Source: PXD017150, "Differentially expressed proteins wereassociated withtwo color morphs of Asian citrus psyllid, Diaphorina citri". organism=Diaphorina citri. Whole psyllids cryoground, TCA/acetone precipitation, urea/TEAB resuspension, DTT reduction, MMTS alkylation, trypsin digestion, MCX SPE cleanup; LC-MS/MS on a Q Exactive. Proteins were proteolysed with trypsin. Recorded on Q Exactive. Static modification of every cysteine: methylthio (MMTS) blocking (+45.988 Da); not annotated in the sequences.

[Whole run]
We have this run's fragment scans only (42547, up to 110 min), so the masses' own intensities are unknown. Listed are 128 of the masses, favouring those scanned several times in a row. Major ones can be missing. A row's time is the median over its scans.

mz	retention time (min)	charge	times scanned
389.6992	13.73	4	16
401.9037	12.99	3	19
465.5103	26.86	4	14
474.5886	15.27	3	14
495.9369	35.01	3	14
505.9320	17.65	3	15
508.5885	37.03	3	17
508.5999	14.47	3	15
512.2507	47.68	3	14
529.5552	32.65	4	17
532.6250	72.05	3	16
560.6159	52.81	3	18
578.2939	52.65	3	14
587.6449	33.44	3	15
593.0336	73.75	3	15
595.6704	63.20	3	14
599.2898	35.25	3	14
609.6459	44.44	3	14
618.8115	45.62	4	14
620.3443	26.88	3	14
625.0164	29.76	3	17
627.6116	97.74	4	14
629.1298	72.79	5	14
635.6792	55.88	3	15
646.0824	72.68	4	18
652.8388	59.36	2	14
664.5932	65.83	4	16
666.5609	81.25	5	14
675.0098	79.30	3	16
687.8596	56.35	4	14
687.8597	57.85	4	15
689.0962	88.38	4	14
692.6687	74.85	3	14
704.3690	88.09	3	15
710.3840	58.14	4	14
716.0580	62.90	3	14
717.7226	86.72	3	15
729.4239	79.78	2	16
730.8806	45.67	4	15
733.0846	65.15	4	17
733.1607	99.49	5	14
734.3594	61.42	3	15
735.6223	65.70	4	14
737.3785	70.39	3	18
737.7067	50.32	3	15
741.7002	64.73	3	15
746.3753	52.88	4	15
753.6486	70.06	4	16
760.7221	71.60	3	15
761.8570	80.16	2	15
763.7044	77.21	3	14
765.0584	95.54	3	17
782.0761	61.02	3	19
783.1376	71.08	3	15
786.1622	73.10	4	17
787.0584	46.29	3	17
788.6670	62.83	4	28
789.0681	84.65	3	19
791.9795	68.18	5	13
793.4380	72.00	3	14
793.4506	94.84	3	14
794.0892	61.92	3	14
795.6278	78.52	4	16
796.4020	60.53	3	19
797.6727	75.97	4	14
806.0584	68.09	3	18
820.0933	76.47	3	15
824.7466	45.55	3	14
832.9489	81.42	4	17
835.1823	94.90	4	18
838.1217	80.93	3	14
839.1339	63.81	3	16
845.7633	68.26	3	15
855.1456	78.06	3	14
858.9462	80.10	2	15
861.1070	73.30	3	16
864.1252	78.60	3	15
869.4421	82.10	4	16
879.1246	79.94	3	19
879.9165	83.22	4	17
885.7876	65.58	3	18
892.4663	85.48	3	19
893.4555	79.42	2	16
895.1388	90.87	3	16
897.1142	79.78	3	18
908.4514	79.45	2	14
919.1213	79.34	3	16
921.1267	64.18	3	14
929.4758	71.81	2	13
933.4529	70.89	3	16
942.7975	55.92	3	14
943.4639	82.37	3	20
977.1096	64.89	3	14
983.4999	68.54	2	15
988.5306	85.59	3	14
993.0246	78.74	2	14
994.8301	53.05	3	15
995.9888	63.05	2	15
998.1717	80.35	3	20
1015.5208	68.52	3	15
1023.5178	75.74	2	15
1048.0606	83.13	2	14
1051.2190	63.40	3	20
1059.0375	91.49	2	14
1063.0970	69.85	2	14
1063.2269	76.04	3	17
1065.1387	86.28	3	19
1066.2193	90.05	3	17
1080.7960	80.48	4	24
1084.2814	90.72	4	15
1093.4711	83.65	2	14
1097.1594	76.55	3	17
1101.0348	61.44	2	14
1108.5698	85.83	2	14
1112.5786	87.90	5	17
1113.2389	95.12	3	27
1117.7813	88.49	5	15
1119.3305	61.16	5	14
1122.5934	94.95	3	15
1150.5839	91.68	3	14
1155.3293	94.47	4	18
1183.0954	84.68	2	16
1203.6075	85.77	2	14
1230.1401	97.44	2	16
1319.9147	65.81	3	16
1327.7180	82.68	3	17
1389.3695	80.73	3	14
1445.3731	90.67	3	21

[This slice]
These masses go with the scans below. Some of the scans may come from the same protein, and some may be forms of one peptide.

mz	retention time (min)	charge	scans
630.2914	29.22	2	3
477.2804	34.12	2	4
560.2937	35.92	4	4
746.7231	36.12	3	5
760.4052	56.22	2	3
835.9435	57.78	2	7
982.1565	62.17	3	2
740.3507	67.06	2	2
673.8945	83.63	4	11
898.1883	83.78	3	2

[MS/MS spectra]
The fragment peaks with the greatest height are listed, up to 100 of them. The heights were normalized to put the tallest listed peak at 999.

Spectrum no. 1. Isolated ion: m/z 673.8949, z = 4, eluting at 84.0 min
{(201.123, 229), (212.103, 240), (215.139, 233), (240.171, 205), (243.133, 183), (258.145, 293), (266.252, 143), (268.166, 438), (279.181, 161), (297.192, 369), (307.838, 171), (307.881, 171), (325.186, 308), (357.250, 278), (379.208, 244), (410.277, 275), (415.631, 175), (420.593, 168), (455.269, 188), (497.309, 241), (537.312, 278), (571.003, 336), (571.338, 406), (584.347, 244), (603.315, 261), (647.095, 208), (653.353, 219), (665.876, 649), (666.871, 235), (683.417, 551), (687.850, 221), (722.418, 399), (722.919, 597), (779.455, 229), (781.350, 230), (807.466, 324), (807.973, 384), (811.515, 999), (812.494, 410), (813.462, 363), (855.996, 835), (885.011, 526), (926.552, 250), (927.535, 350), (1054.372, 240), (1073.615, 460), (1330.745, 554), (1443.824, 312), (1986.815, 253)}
Peak annotations: 201.123 is int(LS); 212.103 is int(GPG); 215.139 is int(EL-CO); 243.133 is int(EL); 258.145 is int(LGS); 268.166 is int(LGP); 325.186 is int(LGPG); 357.250 is y3; 455.269 is y8-NH3++; 497.309 is b5; 537.312 is y9++; 571.003 is y16+++; 571.338 is y16+++ isotope; 584.347 is b6; 665.876 is y12++; 683.417 is b7; 722.418 is y13++; 722.919 is y13++ isotope; 807.466 is y15++; 807.973 is y15++ isotope; 811.515 is y7; 855.996 is y16++; 926.552 is y8; 1073.615 is y9; 1330.745 is y12; 1443.824 is y13
Candidate: TGKPLSVELGPGILGSIFDGIQRPLK (confidence 0.90)
From: H(+)-transporting two-sector ATPase (LOC103507511, A0A1S3CY29)

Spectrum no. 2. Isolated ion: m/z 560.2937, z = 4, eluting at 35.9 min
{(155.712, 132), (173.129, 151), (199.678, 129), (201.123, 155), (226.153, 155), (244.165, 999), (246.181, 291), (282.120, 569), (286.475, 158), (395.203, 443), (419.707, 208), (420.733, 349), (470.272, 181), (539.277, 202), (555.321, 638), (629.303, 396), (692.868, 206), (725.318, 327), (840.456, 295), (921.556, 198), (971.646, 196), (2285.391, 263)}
Peak annotations: 246.181 is y2; 282.120 is int(GSH); 395.203 is b4; 419.707 is b9++; 420.733 is y7++; 470.272 is y8++; 555.321 is y10++; 840.456 is y7
Candidate: IGSHITGGDQYGLVHENTLVK (confidence 0.90)
From: H(+)-transporting two-sector ATPase (LOC103507511, A0A1S3CY29)

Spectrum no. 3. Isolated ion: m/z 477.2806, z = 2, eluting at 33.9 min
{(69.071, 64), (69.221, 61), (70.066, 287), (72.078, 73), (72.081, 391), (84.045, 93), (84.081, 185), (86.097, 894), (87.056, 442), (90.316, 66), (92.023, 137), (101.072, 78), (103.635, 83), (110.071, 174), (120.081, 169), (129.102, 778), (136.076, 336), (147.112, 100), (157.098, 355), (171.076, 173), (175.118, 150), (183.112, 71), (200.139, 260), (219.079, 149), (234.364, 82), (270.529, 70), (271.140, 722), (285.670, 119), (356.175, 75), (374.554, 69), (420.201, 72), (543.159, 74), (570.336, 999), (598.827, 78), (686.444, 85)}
Peak annotations: 70.066 is imm P; 72.081 is imm V; 86.097 is imm L/I; 87.056 is imm N; 129.102 is a2; 157.098 is b2; 175.118 is y1; 271.140 is b3; 285.670 is y5++; 570.336 is y5
Candidate: GVNIPALNR (confidence 0.85)
From: H(+)-transporting two-sector ATPase (LOC103507511, A0A1S3CY29)

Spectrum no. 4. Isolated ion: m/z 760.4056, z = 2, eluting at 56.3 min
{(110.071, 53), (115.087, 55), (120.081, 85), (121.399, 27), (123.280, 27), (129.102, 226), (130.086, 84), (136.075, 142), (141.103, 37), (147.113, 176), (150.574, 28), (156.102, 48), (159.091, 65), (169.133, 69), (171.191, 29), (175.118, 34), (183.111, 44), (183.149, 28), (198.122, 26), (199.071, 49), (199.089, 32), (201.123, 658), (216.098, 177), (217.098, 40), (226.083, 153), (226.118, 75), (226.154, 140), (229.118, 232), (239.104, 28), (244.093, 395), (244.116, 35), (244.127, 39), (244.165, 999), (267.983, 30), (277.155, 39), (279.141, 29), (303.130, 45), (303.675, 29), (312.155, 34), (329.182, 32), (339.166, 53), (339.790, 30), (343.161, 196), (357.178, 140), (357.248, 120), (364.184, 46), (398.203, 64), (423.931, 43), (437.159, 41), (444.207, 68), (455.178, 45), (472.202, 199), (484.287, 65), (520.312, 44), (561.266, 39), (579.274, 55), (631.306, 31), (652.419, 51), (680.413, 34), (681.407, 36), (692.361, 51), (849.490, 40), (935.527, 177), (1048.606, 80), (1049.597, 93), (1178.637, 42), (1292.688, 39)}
Peak annotations: 129.102 is y1-H2O; 130.086 is y1-NH3; 136.075 is imm Y; 147.113 is y1; 201.123 is a2; 216.098 is int(SQ); 226.083 is int(NE-H2O); 226.154 is y2-H2O; 229.118 is b2; 244.093 is int(NE); 244.165 is y2; 277.155 is int(IY); 303.130 is int(SQS); 329.182 is int(LSQ); 339.166 is int(INE-H2O); 343.161 is b3; 357.178 is int(INE); 357.248 is y3; 364.184 is int(SIY); 444.207 is a4; 455.178 is b4-NH3; 472.202 is b4; 520.312 is y4; 935.527 is y8; 1048.606 is y9
Candidate: DINELSQSIYIPK (confidence 0.99)
From: H(+)-transporting two-sector ATPase (LOC103507511, A0A1S3CY29)

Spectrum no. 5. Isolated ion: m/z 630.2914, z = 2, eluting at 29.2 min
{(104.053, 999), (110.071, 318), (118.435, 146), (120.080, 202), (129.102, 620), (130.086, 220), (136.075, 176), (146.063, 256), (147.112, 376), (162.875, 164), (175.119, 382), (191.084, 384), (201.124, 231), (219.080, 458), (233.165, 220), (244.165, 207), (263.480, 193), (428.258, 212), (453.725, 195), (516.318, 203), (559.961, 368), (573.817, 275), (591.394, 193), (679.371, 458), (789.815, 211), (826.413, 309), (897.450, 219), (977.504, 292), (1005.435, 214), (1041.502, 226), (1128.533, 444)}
Peak annotations: 104.053 is imm M; 136.075 is imm Y; 175.119 is y1; 191.084 is a2; 219.080 is b2; 516.318 is y4; 679.371 is y5; 826.413 is y6; 897.450 is y7; 977.504 is y9-CH4SO; 1041.502 is y9; 1128.533 is y10
Candidate: MSGSAM(ox)YELVR (confidence 0.99)
From: H(+)-transporting two-sector ATPase (LOC103507511, A0A1S3CY29)

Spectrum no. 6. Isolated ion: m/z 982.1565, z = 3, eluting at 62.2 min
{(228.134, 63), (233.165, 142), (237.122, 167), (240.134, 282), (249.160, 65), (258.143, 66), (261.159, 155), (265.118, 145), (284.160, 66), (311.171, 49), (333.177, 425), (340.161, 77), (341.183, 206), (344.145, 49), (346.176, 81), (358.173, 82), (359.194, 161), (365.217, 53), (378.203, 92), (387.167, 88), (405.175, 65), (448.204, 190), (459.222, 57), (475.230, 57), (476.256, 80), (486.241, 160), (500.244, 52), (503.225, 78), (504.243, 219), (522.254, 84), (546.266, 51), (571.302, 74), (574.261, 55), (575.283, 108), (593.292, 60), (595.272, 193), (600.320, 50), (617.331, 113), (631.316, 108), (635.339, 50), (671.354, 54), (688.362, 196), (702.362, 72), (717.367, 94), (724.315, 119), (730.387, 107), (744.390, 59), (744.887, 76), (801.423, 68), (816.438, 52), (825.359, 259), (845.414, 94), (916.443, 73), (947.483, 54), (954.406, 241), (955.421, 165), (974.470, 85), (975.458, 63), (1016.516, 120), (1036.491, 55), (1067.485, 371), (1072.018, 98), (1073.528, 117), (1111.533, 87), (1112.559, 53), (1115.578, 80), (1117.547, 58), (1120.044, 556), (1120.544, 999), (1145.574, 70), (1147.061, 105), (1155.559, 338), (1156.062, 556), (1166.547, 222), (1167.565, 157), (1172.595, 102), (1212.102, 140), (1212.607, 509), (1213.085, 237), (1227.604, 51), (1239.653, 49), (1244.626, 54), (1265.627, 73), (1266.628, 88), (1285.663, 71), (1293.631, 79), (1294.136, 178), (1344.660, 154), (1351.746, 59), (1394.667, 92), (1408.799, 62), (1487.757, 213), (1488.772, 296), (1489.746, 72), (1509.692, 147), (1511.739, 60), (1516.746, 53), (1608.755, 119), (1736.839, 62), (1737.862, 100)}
Peak annotations: 240.134 is b3-H2O; 258.143 is b3; 333.177 is y3; 340.161 is int(PAGN); 341.183 is b4-H2O; 344.145 is int(VDE); 359.194 is b4; 378.203 is int(TYI); 448.204 is y4; 503.225 is int(PAGNY); 504.243 is b5-H2O; 522.254 is b5; 595.272 is y5; 617.331 is b6-H2O; 631.316 is int(PAGNYK); 635.339 is b6; 688.362 is b7-H2O; 724.315 is y6; 825.359 is y7; 954.406 is y8; 1067.485 is y9; 1111.533 is y20-NH3++; 1120.044 is y20++; 1120.544 is y20++ isotope; 1155.559 is y21++; 1156.062 is y21++ isotope; 1166.547 is y10; 1212.102 is y22++; 1265.627 is y11; 1266.628 is y11 isotope; 1293.631 is y23++; 1294.136 is y23++ isotope; 1394.667 is y12; 1509.692 is y13; 1608.755 is y14; 1736.839 is y15
Candidate: GTVTYIAPAGNYKVDEVVLETEFDGEK (confidence 0.99)
From: H(+)-transporting two-sector ATPase (LOC103507511, A0A1S3CY29)

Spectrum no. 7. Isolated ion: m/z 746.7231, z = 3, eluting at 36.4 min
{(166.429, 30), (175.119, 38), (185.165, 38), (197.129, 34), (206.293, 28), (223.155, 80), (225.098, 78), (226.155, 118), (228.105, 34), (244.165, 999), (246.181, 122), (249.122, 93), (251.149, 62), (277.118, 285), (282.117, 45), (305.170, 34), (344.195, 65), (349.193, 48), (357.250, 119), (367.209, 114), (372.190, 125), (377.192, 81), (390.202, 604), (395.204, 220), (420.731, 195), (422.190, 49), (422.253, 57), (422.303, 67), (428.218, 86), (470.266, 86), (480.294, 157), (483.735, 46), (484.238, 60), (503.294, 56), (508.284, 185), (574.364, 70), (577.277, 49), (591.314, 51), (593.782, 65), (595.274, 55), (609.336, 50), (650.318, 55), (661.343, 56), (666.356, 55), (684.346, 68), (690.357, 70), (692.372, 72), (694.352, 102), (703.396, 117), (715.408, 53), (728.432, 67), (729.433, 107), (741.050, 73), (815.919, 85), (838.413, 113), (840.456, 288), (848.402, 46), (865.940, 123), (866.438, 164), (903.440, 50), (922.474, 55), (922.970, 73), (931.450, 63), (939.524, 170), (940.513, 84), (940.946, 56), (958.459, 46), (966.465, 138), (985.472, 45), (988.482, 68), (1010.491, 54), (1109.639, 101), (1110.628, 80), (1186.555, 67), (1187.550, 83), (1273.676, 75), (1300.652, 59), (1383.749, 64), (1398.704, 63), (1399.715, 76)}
The same neutral mass as scan 2, at another charge and at about the same time. Shared peaks include scan 2's b4, y2, y7, y7++ and y8++.
Peak annotations: 246.181 is y2; 282.117 is int(GSH); 305.170 is b6++; 367.209 is a4; 377.192 is b4-H2O; 395.204 is b4; 420.731 is y7++; 470.266 is y8++; 480.294 is a5; 483.735 is b10++; 508.284 is b5; 574.364 is y5; 593.782 is b12++; 609.336 is b6; 650.318 is b13++; 666.356 is b7; 692.372 is y12-NH3++; 703.396 is y6; 741.050 is precursor-NH3+++; 838.413 is b9; 840.456 is y7; 865.940 is y16++; 866.438 is y16++ isotope; 922.474 is y17++; 922.970 is y17++ isotope; 931.450 is b18-H2O++; 939.524 is y8; 966.465 is b10; 988.482 is b19-NH3++; 1109.639 is y10; 1186.555 is b12; 1187.550 is b12 isotope; 1398.704 is b14; 1399.715 is b14 isotope
Candidate: IGSHITGGDQYGLVHENTLVK (confidence 0.99)
From: H(+)-transporting two-sector ATPase (LOC103507511, A0A1S3CY29)

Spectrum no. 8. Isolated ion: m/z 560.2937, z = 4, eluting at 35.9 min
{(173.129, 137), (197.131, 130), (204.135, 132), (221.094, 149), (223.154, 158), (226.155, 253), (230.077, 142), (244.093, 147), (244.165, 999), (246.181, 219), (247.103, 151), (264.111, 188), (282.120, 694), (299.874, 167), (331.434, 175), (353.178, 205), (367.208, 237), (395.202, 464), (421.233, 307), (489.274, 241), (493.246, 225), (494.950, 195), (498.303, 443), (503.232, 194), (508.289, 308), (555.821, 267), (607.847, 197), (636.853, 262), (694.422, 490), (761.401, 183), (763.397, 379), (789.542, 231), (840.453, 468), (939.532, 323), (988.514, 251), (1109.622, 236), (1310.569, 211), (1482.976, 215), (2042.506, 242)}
The same precursor as scan 2 and at about the same time. Recurring here: that scan's b4, y2 and y7.
Peak annotations: 230.077 is int(GGD); 246.181 is y2; 264.111 is int(GSH-H2O); 282.120 is int(GSH); 367.208 is a4; 395.202 is b4; 508.289 is b5; 636.853 is y11++; 840.453 is y7; 939.532 is y8; 1109.622 is y10
Candidate: IGSHITGGDQYGLVHENTLVK (confidence 0.90)
From: H(+)-transporting two-sector ATPase (LOC103507511, A0A1S3CY29)

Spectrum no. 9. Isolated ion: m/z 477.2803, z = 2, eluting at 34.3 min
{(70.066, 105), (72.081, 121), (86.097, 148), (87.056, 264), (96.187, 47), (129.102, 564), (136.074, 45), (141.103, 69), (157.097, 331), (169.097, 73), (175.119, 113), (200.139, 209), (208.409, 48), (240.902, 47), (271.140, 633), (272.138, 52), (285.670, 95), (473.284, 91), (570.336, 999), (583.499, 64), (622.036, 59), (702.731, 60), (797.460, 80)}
The same precursor as scan 3 and at about the same time. The peaks in common include scan 3's b2, b3, y1, y5 and y5++.
Peak annotations: 70.066 is imm P; 72.081 is imm V; 86.097 is imm L/I; 87.056 is imm N; 129.102 is a2; 141.103 is int(PA-CO); 157.097 is b2; 169.097 is int(PA); 175.119 is y1; 271.140 is b3; 272.138 is y2-NH3; 285.670 is y5++; 473.284 is y4; 570.336 is y5; 797.460 is y7
Candidate: GVNIPALNR (confidence 0.99)
From: H(+)-transporting two-sector ATPase (LOC103507511, A0A1S3CY29)

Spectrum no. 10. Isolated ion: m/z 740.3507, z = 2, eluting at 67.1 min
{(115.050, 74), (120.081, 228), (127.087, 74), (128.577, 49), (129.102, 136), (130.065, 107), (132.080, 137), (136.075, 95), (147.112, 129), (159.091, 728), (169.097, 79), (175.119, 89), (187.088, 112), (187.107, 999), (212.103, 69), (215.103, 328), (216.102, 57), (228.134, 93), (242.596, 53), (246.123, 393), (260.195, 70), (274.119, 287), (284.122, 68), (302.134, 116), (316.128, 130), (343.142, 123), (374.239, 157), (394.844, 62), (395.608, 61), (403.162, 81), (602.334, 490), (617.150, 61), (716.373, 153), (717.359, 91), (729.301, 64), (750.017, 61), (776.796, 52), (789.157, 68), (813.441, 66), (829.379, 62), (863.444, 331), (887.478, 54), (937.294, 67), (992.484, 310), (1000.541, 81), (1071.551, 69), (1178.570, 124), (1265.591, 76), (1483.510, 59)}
Peak annotations: 120.081 is imm F; 129.102 is y1-H2O; 147.112 is y1; 159.091 is imm W; 187.107 is a2; 212.103 is int(NP); 215.103 is b2; 228.134 is int(NL); 246.123 is int(SW-CO); 260.195 is y2; 274.119 is int(SW); 284.122 is b3-H2O; 302.134 is b3; 316.128 is int(WE); 343.142 is int(NPM); 374.239 is y3; 403.162 is int(SWE); 602.334 is y5; 716.373 is y6; 863.444 is y7; 992.484 is y8; 1178.570 is y9; 1265.591 is y10
Candidate: DVSWEFNPMNLK (confidence 0.99)
From: H(+)-transporting two-sector ATPase (LOC103507511, A0A1S3CY29)

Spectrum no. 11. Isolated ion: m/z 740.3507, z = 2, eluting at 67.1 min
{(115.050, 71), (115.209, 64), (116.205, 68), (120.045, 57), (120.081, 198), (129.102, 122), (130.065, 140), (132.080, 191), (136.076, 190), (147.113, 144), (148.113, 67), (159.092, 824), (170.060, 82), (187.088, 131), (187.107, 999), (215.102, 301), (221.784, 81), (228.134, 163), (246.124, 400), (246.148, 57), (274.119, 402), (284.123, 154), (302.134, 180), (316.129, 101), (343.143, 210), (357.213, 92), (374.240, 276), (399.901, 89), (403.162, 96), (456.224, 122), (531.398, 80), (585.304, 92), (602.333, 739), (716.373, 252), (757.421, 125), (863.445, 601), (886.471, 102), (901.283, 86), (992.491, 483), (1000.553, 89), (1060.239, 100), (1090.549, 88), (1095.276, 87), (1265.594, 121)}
Same precursor as scan 10 and at about the same time. The peaks in common include that scan's b3, y1, y3, y5, y6, y7, y8 and y10.
Peak annotations: 120.081 is imm F; 129.102 is y1-H2O; 147.113 is y1; 159.092 is imm W; 187.107 is a2; 215.102 is b2; 228.134 is int(NL); 246.124 is int(SW-CO); 274.119 is int(SW); 284.123 is b3-H2O; 302.134 is b3; 316.129 is int(WE); 343.143 is int(NPM); 357.213 is y3-NH3; 374.240 is y3; 403.162 is int(SWE); 456.224 is int(PMNL); 585.304 is y5-NH3; 602.333 is y5; 716.373 is y6; 863.445 is y7; 992.491 is y8; 1265.594 is y10
Candidate: DVSWEFNPMNLK (confidence 0.99)
From: H(+)-transporting two-sector ATPase (LOC103507511, A0A1S3CY29)

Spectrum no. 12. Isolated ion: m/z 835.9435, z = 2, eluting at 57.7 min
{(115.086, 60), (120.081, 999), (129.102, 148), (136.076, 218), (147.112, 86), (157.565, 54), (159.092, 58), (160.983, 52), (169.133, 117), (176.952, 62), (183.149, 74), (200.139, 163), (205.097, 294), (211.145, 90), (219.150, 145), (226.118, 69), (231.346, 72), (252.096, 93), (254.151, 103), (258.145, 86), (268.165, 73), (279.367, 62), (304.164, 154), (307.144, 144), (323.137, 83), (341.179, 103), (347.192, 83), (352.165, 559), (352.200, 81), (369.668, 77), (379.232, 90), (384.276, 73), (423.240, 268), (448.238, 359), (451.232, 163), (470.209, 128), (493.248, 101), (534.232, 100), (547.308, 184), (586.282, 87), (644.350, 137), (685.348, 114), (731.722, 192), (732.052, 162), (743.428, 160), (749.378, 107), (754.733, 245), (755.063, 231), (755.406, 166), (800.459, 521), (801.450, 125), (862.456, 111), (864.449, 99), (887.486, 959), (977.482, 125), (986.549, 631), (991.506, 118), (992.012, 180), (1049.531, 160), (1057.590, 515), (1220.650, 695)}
Peak annotations: 120.081 is imm F; 129.102 is y1-H2O; 136.076 is imm Y; 147.112 is y1; 205.097 is b2; 254.151 is int(GPV); 258.145 is y2-H2O; 304.164 is int(GFV); 341.179 is int(VSGP); 347.192 is y3; 352.165 is b3; 423.240 is a4; 448.238 is y4; 451.232 is b4; 547.308 is y5; 743.428 is y7; 800.459 is y8; 887.486 is y9; 986.549 is y10; 1057.590 is y11; 1220.650 is y12
Candidate: FGFVYAVSGPVVTAEK (confidence 0.99)
From: H(+)-transporting two-sector ATPase (LOC103507511, A0A1S3CY29)

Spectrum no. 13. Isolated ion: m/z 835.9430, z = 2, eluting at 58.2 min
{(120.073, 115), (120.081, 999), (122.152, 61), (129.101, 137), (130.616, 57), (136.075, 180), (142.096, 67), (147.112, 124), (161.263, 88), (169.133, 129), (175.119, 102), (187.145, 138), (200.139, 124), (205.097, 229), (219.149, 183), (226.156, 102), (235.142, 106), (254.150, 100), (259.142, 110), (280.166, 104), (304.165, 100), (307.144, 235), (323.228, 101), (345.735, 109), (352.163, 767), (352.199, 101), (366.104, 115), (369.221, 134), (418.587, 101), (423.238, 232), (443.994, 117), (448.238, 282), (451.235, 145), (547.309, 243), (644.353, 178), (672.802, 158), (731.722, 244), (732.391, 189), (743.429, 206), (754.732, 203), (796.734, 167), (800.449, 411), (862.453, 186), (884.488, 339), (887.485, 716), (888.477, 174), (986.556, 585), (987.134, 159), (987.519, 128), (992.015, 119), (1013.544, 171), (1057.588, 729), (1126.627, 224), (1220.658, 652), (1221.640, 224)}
The same precursor as scan 12. The peaks in common include scan 12's y4, y5, y7, y8, y9, y10, y11 and y12.
Peak annotations: 120.081 is imm F; 129.101 is y1-H2O; 136.075 is imm Y; 147.112 is y1; 205.097 is b2; 254.150 is int(GPV); 304.165 is int(GFV); 352.163 is b3; 423.238 is a4; 448.238 is y4; 451.235 is b4; 547.309 is y5; 743.429 is y7; 800.449 is y8; 887.485 is y9; 986.556 is y10; 1057.588 is y11; 1220.658 is y12
Candidate: FGFVYAVSGPVVTAEK (confidence 0.99)
From: H(+)-transporting two-sector ATPase (LOC103507511, A0A1S3CY29)

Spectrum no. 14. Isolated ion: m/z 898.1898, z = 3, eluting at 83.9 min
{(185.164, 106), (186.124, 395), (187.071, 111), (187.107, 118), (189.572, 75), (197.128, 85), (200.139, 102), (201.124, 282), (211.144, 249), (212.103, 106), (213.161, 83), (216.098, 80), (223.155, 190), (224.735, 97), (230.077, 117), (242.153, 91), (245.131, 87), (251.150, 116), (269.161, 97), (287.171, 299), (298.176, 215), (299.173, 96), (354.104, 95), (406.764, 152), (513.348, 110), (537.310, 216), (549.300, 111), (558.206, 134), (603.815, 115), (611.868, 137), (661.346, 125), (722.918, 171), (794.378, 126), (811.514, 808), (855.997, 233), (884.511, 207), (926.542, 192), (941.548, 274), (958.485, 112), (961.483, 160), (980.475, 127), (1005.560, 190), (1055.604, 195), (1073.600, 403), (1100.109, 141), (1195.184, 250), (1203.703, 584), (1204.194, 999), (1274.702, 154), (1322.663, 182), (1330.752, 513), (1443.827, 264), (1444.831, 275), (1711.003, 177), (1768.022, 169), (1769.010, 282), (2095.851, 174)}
The same neutral mass as scan 1, at another charge and at about the same time. Shared peaks include scan 1's y7, y8, y9, y9++, y12, y13 and y16++.
Peak annotations: 186.124 is int(GK); 187.107 is int(SV); 201.124 is int(LS); 211.144 is int(PL); 212.103 is int(GPG); 269.161 is b3-H2O; 287.171 is b3; 298.176 is int(PLS); 299.173 is int(GIQ); 513.348 is y4; 537.310 is y9++; 811.514 is y7; 855.997 is y16++; 884.511 is y17++; 926.542 is y8; 1005.560 is y19++; 1055.604 is y9-H2O; 1073.600 is y9; 1195.184 is y23-NH3++; 1203.703 is y23++; 1330.752 is y12; 1443.827 is y13; 1444.831 is y13 isotope; 1711.003 is y16; 1768.022 is y17
Candidate: TGKPLSVELGPGILGSIFDGIQRPLK (confidence 0.90)
From: H(+)-transporting two-sector ATPase (LOC103507511, A0A1S3CY29)

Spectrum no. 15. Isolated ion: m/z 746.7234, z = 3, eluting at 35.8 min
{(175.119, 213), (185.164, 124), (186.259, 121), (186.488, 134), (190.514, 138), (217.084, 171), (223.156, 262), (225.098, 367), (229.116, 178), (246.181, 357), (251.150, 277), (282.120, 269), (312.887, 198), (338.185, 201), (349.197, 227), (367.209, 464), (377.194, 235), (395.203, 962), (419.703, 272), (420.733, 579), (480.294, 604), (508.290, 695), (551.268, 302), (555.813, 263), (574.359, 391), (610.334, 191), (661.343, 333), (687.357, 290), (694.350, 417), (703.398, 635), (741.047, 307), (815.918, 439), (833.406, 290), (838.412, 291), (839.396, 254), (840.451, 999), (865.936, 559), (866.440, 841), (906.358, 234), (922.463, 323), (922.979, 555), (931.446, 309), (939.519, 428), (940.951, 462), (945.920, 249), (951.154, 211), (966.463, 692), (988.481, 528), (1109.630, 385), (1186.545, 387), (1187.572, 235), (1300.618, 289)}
Same precursor as scan 7. Shared peaks include that scan's y5, y6, y7, y7++, y8, y10, y16++ and y17++.
Peak annotations: 223.156 is int(HI-CO); 225.098 is int(SH); 246.181 is y2; 251.150 is int(HI); 282.120 is int(GSH); 338.185 is int(SHI); 367.209 is a4; 377.194 is b4-H2O; 395.203 is b4; 419.703 is b9++; 420.733 is y7++; 480.294 is a5; 508.290 is b5; 574.359 is y5; 703.398 is y6; 741.047 is precursor-NH3+++; 838.412 is b9; 840.451 is y7; 865.936 is y16++; 866.440 is y16++ isotope; 922.463 is y17++; 931.446 is b18-H2O++; 939.519 is y8; 966.463 is b10; 988.481 is b19-NH3++; 1109.630 is y10; 1186.545 is b12
Candidate: IGSHITGGDQYGLVHENTLVK (confidence 0.99)
From: H(+)-transporting two-sector ATPase (LOC103507511, A0A1S3CY29)

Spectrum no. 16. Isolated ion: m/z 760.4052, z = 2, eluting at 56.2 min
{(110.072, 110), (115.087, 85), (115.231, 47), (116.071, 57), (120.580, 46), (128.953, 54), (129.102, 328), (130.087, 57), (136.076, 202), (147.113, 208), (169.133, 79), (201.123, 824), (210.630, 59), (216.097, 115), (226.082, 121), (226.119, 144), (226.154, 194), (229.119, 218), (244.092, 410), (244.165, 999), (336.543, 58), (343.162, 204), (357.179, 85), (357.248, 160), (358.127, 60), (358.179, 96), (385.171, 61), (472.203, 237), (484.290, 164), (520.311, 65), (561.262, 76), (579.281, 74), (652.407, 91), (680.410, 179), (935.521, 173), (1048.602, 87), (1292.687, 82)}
The same precursor as scan 4 and at about the same time. Shared peaks include scan 4's b3, b4, y1, y2, y3, y4, y8 and y9.
Peak annotations: 129.102 is y1-H2O; 130.087 is y1-NH3; 136.076 is imm Y; 147.113 is y1; 201.123 is a2; 216.097 is int(SQ); 226.082 is int(NE-H2O); 226.154 is y2-H2O; 229.119 is b2; 244.092 is int(NE); 244.165 is y2; 343.162 is b3; 357.179 is int(INE); 357.248 is y3; 472.203 is b4; 520.311 is y4; 935.521 is y8; 1048.602 is y9
Candidate: DINELSQSIYIPK (confidence 0.99)
From: H(+)-transporting two-sector ATPase (LOC103507511, A0A1S3CY29)

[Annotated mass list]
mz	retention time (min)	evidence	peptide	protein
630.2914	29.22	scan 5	MSGSAM(ox)YELVR	H(+)-transporting two-sector ATPase (A0A1S3CY29)
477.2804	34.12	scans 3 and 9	GVNIPALNR	H(+)-transporting two-sector ATPase (A0A1S3CY29)
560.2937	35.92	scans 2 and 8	IGSHITGGDQYGLVHENTLVK	H(+)-transporting two-sector ATPase (A0A1S3CY29)
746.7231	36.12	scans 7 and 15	IGSHITGGDQYGLVHENTLVK	H(+)-transporting two-sector ATPase (A0A1S3CY29)
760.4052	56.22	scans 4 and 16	DINELSQSIYIPK	H(+)-transporting two-sector ATPase (A0A1S3CY29)
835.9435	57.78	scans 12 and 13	FGFVYAVSGPVVTAEK	H(+)-transporting two-sector ATPase (A0A1S3CY29)
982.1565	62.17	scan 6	GTVTYIAPAGNYKVDEVVLETEFDGEK	H(+)-transporting two-sector ATPase (A0A1S3CY29)
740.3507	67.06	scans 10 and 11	DVSWEFNPMNLK	H(+)-transporting two-sector ATPase (A0A1S3CY29)
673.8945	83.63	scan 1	TGKPLSVELGPGILGSIFDGIQRPLK	H(+)-transporting two-sector ATPase (A0A1S3CY29)
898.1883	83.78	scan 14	TGKPLSVELGPGILGSIFDGIQRPLK	H(+)-transporting two-sector ATPase (A0A1S3CY29)

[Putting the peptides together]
- Scans 1, 2, 3, 4, 5, 6, 7, 8, 9, 10, 11, 12, 13, 14, 15 and 16: 8 peptides of H(+)-transporting two-sector ATPase (LOC103507511, A0A1S3CY29). These scans cover residues 17-43, 81-161 and 172-198 of its 615 residues.